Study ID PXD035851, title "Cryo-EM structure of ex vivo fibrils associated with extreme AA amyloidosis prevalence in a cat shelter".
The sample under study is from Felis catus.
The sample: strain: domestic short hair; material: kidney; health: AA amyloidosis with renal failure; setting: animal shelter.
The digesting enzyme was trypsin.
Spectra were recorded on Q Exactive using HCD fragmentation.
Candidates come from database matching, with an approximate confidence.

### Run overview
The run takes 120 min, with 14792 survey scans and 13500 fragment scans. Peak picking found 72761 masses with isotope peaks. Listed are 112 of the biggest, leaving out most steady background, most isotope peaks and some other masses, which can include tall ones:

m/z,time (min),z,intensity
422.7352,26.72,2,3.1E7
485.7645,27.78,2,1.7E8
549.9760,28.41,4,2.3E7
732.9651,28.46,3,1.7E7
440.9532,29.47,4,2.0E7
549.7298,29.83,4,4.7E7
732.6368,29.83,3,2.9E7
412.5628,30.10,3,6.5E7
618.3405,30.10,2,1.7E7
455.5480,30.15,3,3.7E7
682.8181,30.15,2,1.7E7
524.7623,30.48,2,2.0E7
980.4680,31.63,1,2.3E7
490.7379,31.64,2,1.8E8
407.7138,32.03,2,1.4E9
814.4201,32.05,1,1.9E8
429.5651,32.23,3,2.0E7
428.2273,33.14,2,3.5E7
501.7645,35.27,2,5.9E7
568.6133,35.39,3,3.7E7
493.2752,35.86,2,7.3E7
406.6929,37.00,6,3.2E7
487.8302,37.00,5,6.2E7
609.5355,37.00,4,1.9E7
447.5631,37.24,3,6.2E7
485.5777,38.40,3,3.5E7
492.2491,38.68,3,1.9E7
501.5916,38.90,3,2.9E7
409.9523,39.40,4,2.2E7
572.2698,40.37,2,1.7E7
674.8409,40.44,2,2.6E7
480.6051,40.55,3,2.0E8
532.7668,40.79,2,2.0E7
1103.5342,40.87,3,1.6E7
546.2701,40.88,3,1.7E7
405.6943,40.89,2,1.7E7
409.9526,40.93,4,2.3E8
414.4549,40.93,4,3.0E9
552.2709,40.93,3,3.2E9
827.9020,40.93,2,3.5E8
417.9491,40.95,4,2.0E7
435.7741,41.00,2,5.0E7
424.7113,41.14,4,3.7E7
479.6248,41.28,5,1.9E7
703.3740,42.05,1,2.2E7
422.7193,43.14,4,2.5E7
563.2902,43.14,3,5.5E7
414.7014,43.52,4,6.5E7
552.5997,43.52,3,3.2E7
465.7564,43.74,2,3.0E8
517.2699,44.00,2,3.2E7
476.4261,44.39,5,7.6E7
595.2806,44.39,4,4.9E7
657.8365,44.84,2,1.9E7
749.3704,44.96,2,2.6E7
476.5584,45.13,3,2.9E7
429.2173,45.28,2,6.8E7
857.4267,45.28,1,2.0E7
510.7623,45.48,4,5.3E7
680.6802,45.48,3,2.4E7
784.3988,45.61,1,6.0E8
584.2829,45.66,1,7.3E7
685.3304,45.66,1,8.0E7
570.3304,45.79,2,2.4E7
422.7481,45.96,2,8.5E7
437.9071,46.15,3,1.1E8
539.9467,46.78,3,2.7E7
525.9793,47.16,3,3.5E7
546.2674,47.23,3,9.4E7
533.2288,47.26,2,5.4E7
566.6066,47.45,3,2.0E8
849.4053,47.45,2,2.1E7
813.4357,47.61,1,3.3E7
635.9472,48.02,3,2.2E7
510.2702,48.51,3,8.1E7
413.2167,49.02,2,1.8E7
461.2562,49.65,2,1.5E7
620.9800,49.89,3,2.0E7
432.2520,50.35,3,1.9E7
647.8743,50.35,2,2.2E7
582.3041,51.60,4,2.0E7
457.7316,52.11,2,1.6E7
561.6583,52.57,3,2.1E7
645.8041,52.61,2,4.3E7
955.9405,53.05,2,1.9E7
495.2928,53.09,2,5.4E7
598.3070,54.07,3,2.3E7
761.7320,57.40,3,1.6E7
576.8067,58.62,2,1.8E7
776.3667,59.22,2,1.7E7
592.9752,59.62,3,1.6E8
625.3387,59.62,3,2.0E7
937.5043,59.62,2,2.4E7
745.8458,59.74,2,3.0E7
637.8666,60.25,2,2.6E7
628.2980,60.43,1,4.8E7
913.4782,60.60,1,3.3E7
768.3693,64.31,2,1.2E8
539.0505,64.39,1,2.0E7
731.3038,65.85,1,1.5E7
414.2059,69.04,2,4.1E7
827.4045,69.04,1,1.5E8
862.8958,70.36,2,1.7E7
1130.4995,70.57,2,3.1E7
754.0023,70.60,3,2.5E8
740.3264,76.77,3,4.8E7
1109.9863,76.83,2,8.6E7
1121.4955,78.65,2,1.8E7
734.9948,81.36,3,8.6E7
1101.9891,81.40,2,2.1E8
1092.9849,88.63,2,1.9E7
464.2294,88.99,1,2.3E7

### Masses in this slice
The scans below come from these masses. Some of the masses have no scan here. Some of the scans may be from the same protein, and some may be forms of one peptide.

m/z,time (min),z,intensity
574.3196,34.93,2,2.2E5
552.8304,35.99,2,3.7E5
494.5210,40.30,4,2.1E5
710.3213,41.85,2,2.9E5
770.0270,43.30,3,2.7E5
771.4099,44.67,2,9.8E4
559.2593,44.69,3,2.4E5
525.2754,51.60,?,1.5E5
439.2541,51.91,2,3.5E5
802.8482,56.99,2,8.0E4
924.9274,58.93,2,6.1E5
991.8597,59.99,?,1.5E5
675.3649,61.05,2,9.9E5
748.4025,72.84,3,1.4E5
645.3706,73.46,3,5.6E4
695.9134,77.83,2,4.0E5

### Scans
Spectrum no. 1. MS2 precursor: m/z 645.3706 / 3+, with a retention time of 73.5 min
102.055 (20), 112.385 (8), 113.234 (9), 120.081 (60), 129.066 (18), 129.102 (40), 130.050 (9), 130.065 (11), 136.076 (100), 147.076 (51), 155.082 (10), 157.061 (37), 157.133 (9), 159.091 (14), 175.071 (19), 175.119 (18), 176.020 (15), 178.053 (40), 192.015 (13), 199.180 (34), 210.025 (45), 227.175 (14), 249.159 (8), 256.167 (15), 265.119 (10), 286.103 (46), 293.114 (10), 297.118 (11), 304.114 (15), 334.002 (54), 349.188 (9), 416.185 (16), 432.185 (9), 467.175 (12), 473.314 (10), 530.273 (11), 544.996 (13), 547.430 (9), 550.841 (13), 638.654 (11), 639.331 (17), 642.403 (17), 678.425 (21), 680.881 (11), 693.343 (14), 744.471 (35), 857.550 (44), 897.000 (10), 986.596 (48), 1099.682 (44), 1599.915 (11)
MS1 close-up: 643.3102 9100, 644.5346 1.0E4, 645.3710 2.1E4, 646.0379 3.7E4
Fragment annotation: 175.119 (y1); 473.314 (y4); 744.471 (y7); 857.550 (y8); 986.596 (y9); 1099.682 (y10); 642.403 (y12^2); 175.071 (b2); 304.114 (b3); 467.175 (b4); 157.061 (b2-18); 286.103 (b3-18); 147.076 (a2); 199.180 (int. IL-28); 227.175 (int. IL); 256.167 (int. IAA); 265.119 (int. EY-28); 293.114 (int. EY); 102.055 (E immonium); 136.076 (Y immonium)
Candidates, best first:
1. SSEYIAAILELSALVAKR (0.99)
Protein: Cytochrome P450 family 4 subfamily F member 3 (CYP4F3, A0ABI8AG90)

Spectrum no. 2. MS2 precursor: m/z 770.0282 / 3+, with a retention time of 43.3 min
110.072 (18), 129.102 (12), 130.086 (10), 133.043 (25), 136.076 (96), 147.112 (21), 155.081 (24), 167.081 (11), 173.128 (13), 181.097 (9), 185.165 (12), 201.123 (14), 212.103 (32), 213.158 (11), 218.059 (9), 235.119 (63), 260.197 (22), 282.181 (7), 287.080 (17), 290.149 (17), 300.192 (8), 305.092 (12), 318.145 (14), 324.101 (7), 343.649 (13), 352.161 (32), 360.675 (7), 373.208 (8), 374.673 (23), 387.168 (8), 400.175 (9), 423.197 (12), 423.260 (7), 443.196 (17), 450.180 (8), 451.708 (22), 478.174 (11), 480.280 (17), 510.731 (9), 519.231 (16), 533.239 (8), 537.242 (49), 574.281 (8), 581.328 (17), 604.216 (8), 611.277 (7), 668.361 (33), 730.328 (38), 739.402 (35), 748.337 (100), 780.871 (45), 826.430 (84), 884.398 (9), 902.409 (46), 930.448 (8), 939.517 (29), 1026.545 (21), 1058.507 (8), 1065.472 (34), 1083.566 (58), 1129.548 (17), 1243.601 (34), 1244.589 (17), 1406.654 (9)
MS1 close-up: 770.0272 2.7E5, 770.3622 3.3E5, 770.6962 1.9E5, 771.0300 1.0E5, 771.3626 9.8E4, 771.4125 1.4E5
Fragment annotation: 147.112 (y1); 260.197 (y2); 423.260 (y3); 480.280 (y4); 581.328 (y5); 668.361 (y6); 739.402 (y7); 826.430 (y8); 939.517 (y9); 1026.545 (y10); 1083.566 (y11); 1243.601 (y12); 1406.654 (y13); 780.871 (y15^2); 235.119 (b2); 423.197 (b4); 212.103 (b4^2); 537.242 (b5); 748.337 (b7); 374.673 (b7^2); 902.409 (b9); 451.708 (b9^2); 1065.472 (b10); 533.239 (b10^2); 129.102 (y1-18); 130.086 (y1-17); 519.231 (b5-18); 730.328 (b7-18); 884.398 (b9-18); 443.196 (b9-17^2); 155.081 (int. PG); 173.128 (int. SL-28); 201.123 (int. SL); 218.059 (int. C(cam)G); 287.080 (int. C(cam)GS-18); 305.092 (int. C(cam)GS); 318.145 (int. PGY); 324.101 (int. YC(cam)); 478.174 (int. PGYC(cam)); 611.277 (int. PSTNPN); 110.072 (H immonium); 133.043 (C(cam) immonium); 136.076 (Y immonium)
Candidates, best first:
1. HPSTNPNPGYC(cam)GSLSASTGYLK (0.99)
Protein: C-type lectin domain-containing protein (LOC101081885, A0ABI7VYN0)

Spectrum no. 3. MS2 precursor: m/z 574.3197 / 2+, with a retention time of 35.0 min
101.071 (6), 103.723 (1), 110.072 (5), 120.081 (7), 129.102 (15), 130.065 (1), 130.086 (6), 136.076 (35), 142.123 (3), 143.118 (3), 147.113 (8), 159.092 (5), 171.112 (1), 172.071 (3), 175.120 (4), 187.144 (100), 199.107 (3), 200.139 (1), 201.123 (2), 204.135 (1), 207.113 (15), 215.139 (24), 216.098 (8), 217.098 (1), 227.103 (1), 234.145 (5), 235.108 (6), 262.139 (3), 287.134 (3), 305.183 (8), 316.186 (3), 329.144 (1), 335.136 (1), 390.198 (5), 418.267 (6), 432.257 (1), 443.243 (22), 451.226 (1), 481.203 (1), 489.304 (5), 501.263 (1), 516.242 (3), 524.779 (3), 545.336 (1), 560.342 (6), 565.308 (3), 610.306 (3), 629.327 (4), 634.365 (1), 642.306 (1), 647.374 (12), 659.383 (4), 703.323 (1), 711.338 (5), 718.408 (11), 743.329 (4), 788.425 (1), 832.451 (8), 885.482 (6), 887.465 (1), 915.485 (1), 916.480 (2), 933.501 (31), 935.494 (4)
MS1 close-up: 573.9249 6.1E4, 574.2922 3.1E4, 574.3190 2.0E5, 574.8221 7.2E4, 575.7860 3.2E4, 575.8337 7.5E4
Fragment annotation: 147.113 (y1); 234.145 (y2); 305.183 (y3); 418.267 (y4); 489.304 (y5); 560.342 (y6); 647.374 (y7); 718.408 (y8); 832.451 (y9); 933.501 (y10); 215.139 (b2); 316.186 (b3); 501.263 (b5); 129.102 (y1-18); 130.086 (y1-17); 915.485 (y10-18); 916.480 (y10-17); 642.306 (b7-17); 187.144 (a2); 216.098 (int. TN); 287.134 (int. TNA)
Candidates, best first:
1. TITNASAAIASK (0.99)
Protein: Cytochrome P450 family 4 subfamily F member 3 (CYP4F3, A0ABI8AG90)

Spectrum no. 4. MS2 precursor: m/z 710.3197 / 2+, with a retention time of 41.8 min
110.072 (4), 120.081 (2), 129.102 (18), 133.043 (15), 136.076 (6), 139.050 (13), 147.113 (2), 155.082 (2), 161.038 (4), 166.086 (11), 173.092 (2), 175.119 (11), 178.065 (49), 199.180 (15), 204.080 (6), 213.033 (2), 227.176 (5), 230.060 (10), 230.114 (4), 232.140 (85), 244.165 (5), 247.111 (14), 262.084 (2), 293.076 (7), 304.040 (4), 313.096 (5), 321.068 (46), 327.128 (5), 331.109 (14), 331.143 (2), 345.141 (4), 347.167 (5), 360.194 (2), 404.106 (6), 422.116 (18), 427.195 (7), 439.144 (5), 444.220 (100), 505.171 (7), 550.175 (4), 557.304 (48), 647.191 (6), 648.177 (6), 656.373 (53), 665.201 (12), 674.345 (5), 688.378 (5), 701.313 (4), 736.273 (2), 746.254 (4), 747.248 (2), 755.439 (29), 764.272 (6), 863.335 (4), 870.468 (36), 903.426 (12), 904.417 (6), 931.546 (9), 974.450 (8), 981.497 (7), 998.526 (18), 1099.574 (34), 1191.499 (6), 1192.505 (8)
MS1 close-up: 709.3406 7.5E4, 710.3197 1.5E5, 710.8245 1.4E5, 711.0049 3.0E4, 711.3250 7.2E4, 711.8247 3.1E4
Fragment annotation: 175.119 (y1); 232.140 (y2); 347.167 (y3); 444.220 (y4); 557.304 (y5); 656.373 (y6); 755.439 (y7); 870.468 (y8); 998.526 (y9); 1099.574 (y10); 321.068 (b2); 422.116 (b3); 550.175 (b4); 665.201 (b5); 764.272 (b6); 863.335 (b7); 427.195 (y4-17); 981.497 (y9-17); 404.106 (b3-18); 647.191 (b5-18); 648.177 (b5-17); 746.254 (b6-18); 747.248 (b6-17); 133.043 (a1); 293.076 (a2); 736.273 (a6); 701.313 (precursor-18^2); 230.114 (int. TQ); 262.084 (int. C(cam)T); 327.128 (int. TQD-18); 345.141 (int. TQD); 505.171 (int. C(cam)TQD)
Candidates, best first:
1. C(cam)C(cam)TQDVVLPDGR (0.99)
Protein: Cytochrome P450 family 4 subfamily F member 3 (CYP4F3, A0ABI8AG90)

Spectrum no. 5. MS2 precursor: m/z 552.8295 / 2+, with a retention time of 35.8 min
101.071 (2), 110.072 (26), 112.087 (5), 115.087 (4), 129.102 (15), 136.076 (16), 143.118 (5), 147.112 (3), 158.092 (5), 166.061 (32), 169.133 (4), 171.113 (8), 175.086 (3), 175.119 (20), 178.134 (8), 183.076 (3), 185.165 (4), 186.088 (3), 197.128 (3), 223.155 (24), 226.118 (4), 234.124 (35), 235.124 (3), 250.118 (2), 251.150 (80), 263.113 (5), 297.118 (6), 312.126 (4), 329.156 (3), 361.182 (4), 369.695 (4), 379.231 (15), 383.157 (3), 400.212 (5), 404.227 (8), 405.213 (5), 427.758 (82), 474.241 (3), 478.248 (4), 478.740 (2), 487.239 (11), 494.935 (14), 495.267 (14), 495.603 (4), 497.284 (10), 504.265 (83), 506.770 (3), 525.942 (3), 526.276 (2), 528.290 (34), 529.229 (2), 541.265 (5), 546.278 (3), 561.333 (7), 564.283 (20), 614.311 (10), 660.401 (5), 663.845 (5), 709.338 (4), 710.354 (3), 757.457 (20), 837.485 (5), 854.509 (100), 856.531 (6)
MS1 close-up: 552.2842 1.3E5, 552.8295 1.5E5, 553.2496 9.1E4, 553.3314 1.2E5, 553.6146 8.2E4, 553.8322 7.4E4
Fragment annotation: 175.119 (y1); 561.333 (y5); 660.401 (y6); 757.457 (y7); 379.231 (y7^2); 854.509 (y8); 427.758 (y8^2); 251.150 (b2); 158.092 (y1-17); 837.485 (y8-17); 223.155 (a2); 169.133 (int. PV-28); 197.128 (int. PV); 110.072 (H immonium); 112.087 (R-17 immonium)
Candidates, best first:
1. LHPPVTVVSR (0.98)
Protein: Cytochrome P450 family 4 subfamily F member 3 (CYP4F3, A0ABI8AG90)

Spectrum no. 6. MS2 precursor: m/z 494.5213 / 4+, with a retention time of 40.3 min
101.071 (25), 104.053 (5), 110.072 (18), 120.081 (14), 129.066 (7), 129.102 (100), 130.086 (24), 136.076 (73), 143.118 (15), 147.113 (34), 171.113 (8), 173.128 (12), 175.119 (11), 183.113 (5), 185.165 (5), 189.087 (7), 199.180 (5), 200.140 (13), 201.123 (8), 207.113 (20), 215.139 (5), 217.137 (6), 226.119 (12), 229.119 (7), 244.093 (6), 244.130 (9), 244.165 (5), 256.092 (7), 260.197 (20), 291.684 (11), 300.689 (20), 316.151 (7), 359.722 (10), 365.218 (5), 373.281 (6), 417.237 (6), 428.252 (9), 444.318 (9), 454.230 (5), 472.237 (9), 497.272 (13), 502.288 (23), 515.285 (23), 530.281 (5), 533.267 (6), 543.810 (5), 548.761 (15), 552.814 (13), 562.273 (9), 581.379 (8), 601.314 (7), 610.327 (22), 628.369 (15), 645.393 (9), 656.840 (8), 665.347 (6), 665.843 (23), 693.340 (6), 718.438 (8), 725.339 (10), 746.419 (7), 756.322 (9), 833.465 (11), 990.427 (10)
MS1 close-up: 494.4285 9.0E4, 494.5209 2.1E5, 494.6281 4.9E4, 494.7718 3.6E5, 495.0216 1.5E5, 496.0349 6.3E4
Fragment annotation: 147.113 (y1); 260.197 (y2); 373.281 (y3); 444.318 (y4); 581.379 (y5); 718.438 (y6); 359.722 (y6^2); 833.465 (y7); 417.237 (y7^2); 502.288 (y9^2); 552.814 (y10^2); 610.327 (y11^2); 200.140 (b2); 428.252 (b4); 515.285 (b5); 628.369 (b6); 129.102 (y1-18); 130.086 (y1-17); 543.810 (y10-18^2); 665.347 (y12-18^2); 665.843 (y12-17^2); 183.113 (b2-17); 497.272 (b5-18); 316.151 (int. LDS); 101.071 (Q immonium); 110.072 (H immonium)
Candidates, best first:
1. AKLDSLQDTGIDHHALLK (0.99)
Protein: EF-hand domain-containing protein (NUCB2, A0ABI7XS89)

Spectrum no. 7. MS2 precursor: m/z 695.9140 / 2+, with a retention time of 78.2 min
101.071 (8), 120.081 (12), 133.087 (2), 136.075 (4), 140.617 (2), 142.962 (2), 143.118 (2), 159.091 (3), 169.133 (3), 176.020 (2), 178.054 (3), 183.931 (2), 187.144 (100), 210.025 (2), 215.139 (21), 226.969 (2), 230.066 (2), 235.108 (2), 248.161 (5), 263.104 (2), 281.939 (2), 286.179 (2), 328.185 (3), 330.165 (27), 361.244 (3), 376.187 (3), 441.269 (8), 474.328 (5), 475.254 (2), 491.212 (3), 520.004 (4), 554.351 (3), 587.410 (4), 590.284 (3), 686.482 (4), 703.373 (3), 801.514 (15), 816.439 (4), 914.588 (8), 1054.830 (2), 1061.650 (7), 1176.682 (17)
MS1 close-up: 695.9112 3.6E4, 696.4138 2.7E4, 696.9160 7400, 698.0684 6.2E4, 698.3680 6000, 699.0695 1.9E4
Fragment annotation: 248.161 (y2); 361.244 (y3); 474.328 (y4); 587.410 (y5); 686.482 (y6); 801.514 (y7); 914.588 (y8); 1061.650 (y9); 1176.682 (y10); 215.139 (b2); 330.165 (b3); 187.144 (a2); 235.108 (int. DF-28); 263.104 (int. DF); 328.185 (int. IDV); 376.187 (int. LDF); 441.269 (int. IDVL); 475.254 (int. FIDV); 491.212 (int. DFID); 120.081 (F immonium)
Candidates, best first:
1. TLDFIDVLLLTK (0.99)
Protein: Cytochrome P450 family 4 subfamily F member 3 (CYP4F3, A0ABI8AG90)

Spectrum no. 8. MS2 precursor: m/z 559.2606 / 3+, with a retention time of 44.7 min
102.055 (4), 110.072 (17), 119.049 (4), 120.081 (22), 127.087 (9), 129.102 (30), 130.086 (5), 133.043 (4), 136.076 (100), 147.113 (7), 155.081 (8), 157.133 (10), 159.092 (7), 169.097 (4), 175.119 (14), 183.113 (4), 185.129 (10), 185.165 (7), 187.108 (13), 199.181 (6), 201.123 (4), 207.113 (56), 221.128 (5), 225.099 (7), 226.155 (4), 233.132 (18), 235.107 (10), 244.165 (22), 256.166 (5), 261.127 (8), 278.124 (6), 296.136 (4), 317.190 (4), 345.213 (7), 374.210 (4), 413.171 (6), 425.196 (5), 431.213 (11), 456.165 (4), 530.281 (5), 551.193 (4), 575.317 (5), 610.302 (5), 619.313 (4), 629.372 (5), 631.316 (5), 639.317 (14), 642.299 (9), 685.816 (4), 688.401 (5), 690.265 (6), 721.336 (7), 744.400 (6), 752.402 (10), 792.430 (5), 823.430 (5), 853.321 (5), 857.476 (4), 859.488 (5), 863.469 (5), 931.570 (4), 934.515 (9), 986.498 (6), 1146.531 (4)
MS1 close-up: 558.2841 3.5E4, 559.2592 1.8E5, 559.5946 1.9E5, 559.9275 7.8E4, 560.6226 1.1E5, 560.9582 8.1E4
Fragment annotation: 147.113 (y1); 244.165 (y2); 345.213 (y3); 639.317 (y5); 752.402 (y6); 823.430 (y7); 986.498 (y8); 1146.531 (y9); 642.299 (y10^2); 685.816 (y11^2); 721.336 (y12^2); 235.107 (b2); 690.265 (b6); 853.321 (b7); 129.102 (y1-18); 130.086 (y1-17); 226.155 (y2-18); 575.317 (y5-64); 688.401 (y6-64); 610.302 (y10-64^2); 207.113 (a2); 157.133 (int. AL-28); 185.129 (int. AL); 225.099 (int. SH); 278.124 (int. ASH-18); 296.136 (int. ASH); 456.165 (int. ASHC(cam)); 110.072 (H immonium); 120.081 (F immonium); 133.043 (C(cam) immonium); 136.076 (Y immonium)
Candidates, best first:
1. AYASHC(cam)YALFM(ox)TPK (0.99)
Protein: C-type lectin domain-containing protein (LOC101081885, A0ABI7VYN0)

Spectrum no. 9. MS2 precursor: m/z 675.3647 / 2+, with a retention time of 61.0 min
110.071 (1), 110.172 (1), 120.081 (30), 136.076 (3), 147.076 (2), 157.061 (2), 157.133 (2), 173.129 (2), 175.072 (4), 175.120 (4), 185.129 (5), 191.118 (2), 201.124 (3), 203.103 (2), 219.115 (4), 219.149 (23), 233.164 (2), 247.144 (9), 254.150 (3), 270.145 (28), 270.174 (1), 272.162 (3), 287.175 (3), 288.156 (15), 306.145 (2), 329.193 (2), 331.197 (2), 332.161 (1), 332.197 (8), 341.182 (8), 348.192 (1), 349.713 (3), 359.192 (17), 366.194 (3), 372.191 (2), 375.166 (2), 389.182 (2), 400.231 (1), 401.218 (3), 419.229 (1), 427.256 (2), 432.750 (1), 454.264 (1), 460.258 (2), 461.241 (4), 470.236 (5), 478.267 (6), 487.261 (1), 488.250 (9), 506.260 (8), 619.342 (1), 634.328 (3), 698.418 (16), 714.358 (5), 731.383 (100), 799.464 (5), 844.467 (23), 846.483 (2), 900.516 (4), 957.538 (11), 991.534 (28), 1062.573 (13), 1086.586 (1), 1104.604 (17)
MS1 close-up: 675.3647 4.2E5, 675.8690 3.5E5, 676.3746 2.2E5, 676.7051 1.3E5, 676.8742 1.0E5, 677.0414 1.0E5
Fragment annotation: 175.120 (y1); 329.193 (y3); 400.231 (y4); 487.261 (y5); 634.328 (y6); 731.383 (y7); 366.194 (y7^2); 844.467 (y8); 991.534 (y9); 1062.573 (y10); 175.072 (b2); 288.156 (b3); 359.192 (b4); 506.260 (b5); 619.342 (b6); 470.236 (y5-17); 714.358 (y7-17); 157.061 (b2-18); 270.145 (b3-18); 341.182 (b4-18); 488.250 (b5-18); 147.076 (a2); 331.197 (a4); 478.267 (a5); 157.133 (int. LA-28); 173.129 (int. SL-28); 185.129 (int. LA); 201.124 (int. SL); 254.150 (int. SLA-18); 272.162 (int. SLA); 306.145 (int. FSA); 332.161 (int. PFS); 332.197 (int. LAF); 419.229 (int. SLAF); 120.081 (F immonium)
Candidates, best first:
1. SSLAFIPFSAGPR (0.99)
Protein: Cytochrome P450 family 4 subfamily F member 3 (CYP4F3, A0ABI8AG90)

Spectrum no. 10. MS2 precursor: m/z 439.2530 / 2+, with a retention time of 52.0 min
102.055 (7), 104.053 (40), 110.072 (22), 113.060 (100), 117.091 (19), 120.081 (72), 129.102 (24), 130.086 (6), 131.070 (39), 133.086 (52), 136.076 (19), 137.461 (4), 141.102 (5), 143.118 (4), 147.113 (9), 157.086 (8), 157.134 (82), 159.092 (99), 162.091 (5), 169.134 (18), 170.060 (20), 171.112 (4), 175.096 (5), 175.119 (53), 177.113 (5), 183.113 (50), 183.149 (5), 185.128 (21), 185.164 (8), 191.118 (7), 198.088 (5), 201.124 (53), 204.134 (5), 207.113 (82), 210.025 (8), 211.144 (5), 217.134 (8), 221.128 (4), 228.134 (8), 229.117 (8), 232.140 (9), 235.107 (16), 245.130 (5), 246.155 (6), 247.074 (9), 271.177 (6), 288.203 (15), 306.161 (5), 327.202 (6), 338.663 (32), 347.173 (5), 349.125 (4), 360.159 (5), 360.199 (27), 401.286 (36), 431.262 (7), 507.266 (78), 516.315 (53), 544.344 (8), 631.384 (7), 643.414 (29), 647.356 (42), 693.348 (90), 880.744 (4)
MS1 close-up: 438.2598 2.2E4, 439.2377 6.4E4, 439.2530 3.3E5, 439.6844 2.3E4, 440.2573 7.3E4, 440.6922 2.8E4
Fragment annotation: none
Candidates, best first: unassigned

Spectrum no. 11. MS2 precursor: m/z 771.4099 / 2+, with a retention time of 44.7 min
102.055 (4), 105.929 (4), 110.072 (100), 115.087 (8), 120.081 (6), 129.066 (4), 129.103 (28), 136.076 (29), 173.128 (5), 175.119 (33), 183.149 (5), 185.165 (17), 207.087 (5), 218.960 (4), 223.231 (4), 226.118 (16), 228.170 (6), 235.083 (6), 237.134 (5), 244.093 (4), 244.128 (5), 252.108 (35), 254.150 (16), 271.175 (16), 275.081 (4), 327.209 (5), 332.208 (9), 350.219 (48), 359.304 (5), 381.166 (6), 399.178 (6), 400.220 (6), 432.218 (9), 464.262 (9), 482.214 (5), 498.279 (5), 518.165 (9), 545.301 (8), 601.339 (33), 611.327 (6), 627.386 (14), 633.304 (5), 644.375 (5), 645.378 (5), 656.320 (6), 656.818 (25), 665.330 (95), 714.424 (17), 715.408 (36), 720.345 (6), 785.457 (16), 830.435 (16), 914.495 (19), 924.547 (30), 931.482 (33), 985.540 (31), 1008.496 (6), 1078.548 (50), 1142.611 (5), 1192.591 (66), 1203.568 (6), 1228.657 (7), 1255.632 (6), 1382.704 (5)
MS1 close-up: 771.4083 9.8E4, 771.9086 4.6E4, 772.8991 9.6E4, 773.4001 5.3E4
Fragment annotation: 175.119 (y1); 432.218 (y3); 545.301 (y4); 644.375 (y5); 715.408 (y6); 830.435 (y7); 931.482 (y8); 1078.548 (y9); 1192.591 (y10); 665.330 (y11^2); 350.219 (b3); 464.262 (b4); 611.327 (b5); 656.320 (y11-18^2); 656.818 (y11-17^2); 332.208 (b3-18); 185.165 (a2); 237.134 (int. VH); 252.108 (int. HN); 399.178 (int. HNF); 102.055 (E immonium); 110.072 (H immonium); 120.081 (F immonium)
Candidates, best first:
1. LVHNFTDAVIQER (0.99)
Protein: Cytochrome P450 family 4 subfamily F member 3 (CYP4F3, A0ABI8AG90)

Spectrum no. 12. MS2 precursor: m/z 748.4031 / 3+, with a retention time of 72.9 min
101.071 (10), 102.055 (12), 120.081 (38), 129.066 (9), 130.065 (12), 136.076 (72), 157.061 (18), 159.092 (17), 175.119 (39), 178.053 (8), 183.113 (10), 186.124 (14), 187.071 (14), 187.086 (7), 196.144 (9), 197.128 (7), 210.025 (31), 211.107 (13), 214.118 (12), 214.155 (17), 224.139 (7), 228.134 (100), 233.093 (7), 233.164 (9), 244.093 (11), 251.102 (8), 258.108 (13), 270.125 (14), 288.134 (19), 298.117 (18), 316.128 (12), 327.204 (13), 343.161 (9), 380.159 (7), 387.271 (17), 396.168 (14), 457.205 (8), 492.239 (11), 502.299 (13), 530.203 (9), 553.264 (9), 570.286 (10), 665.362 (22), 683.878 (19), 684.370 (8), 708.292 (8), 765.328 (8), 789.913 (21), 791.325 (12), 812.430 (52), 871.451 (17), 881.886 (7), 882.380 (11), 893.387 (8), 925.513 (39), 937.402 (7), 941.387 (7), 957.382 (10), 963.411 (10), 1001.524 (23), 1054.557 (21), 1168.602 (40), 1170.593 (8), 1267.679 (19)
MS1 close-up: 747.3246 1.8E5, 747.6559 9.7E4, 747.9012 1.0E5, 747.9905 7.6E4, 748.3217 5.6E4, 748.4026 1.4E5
Fragment annotation: 175.119 (y1); 683.878 (y11^2); 789.913 (y13^2); 871.451 (y14^2); 1001.524 (y16^2); 502.299 (b4); 665.362 (b5); 224.139 (b2-18); 101.071 (a1); 214.155 (a2); 120.081 (F immonium); 136.076 (Y immonium)
Candidates, best first:
1. QIFLYPDLLYYLTPDGRR (0.70)
Protein: a variant or close relative of Cytochrome P450 family 4 subfamily F member 3 (CYP4F3, A0ABI8AG90), if the peptide is right

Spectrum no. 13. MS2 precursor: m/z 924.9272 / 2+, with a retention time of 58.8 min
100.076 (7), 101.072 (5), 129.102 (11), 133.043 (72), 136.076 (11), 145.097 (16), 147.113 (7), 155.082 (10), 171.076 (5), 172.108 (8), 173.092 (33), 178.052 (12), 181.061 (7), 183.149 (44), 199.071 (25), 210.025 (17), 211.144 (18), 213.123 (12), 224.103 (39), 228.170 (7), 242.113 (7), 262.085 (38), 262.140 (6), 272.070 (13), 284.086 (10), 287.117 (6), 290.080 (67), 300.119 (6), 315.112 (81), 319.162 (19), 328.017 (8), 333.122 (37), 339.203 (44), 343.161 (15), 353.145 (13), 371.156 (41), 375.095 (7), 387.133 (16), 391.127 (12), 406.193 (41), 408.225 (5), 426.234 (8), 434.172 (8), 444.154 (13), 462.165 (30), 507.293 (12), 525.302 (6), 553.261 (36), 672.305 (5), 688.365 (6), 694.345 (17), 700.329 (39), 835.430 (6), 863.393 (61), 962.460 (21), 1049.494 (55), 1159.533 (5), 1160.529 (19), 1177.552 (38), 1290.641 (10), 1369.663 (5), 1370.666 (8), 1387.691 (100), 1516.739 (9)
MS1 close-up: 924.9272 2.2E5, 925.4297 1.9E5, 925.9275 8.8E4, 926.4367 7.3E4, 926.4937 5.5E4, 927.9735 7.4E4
Fragment annotation: none
Candidates, best first: none found

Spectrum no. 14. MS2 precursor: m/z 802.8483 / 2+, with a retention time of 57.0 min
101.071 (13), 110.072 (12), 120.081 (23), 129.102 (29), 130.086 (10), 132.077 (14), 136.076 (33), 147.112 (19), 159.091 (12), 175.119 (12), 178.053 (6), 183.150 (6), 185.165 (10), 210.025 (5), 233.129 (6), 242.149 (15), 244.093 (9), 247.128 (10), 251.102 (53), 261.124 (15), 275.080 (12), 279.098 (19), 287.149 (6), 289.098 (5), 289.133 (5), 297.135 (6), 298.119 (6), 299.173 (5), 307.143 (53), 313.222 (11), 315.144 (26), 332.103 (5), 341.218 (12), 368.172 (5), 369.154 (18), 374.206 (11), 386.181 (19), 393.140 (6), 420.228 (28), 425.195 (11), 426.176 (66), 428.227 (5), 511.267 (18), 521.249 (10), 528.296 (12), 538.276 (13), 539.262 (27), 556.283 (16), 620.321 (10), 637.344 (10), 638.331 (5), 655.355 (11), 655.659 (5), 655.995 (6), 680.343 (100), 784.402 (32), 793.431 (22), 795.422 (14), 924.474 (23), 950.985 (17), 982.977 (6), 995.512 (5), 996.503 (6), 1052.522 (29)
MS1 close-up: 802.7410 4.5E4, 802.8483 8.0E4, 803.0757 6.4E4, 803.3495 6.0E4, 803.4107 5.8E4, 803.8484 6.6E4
Fragment annotation: 147.112 (y1); 307.143 (y2); 420.228 (y3); 680.343 (y5); 793.431 (y6); 924.474 (y7); 995.512 (y8); 1052.522 (y9); 279.098 (b2); 393.140 (b3); 129.102 (y1-18); 130.086 (y1-17); 289.133 (y2-18); 251.102 (a2); 289.098 (int. C(cam)GA); 332.103 (int. NC(cam)G); 374.206 (int. LPY); 136.076 (Y immonium)
Candidates, best first:
1. DYNC(cam)GAMLPYIC(cam)K (0.99)
Protein: C-type lectin domain-containing protein (LOC101081885, A0ABI7VYN0)

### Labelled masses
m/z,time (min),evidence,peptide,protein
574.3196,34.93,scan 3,TITNASAAIASK,CYP4F3
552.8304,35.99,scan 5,LHPPVTVVSR,CYP4F3
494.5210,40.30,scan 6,AKLDSLQDTGIDHHALLK,NUCB2
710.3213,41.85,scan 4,C(cam)C(cam)TQDVVLPDGR,CYP4F3
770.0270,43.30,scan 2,HPSTNPNPGYC(cam)GSLSASTGYLK,C-type lectin domain-containing protein (A0ABI7VYN0)
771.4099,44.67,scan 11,LVHNFTDAVIQER,CYP4F3
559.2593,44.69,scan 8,AYASHC(cam)YALFM(ox)TPK,C-type lectin domain-containing protein (A0ABI7VYN0)
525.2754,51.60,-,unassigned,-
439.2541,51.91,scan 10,unassigned,-
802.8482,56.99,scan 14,DYNC(cam)GAMLPYIC(cam)K,C-type lectin domain-containing protein (A0ABI7VYN0)
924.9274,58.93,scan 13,unassigned,-
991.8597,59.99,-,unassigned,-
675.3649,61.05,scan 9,SSLAFIPFSAGPR,CYP4F3
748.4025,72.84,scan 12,QIFLYPDLLYYLTPDGRR (uncertain),"a variant or close relative of CYP4F3, if the peptide is right"
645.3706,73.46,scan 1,SSEYIAAILELSALVAKR,CYP4F3
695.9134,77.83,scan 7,TLDFIDVLLLTK,CYP4F3

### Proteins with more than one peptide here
- Scans 1, 3, 4, 5, 7, 9 and 11: 7 peptides of Cytochrome P450 family 4 subfamily F member 3 (CYP4F3, A0ABI8AG90). These scans cover residues 107-118, 216-233, 260-272, 293-304, 389-410 and 452-464 of its 522 residues. Scan 12 may belong here too.
- Scans 2, 8 and 14: 3 peptides of C-type lectin domain-containing protein (LOC101081885, A0ABI7VYN0). These scans cover residues 135-148, 225-246 and 249-261 of its 264 residues.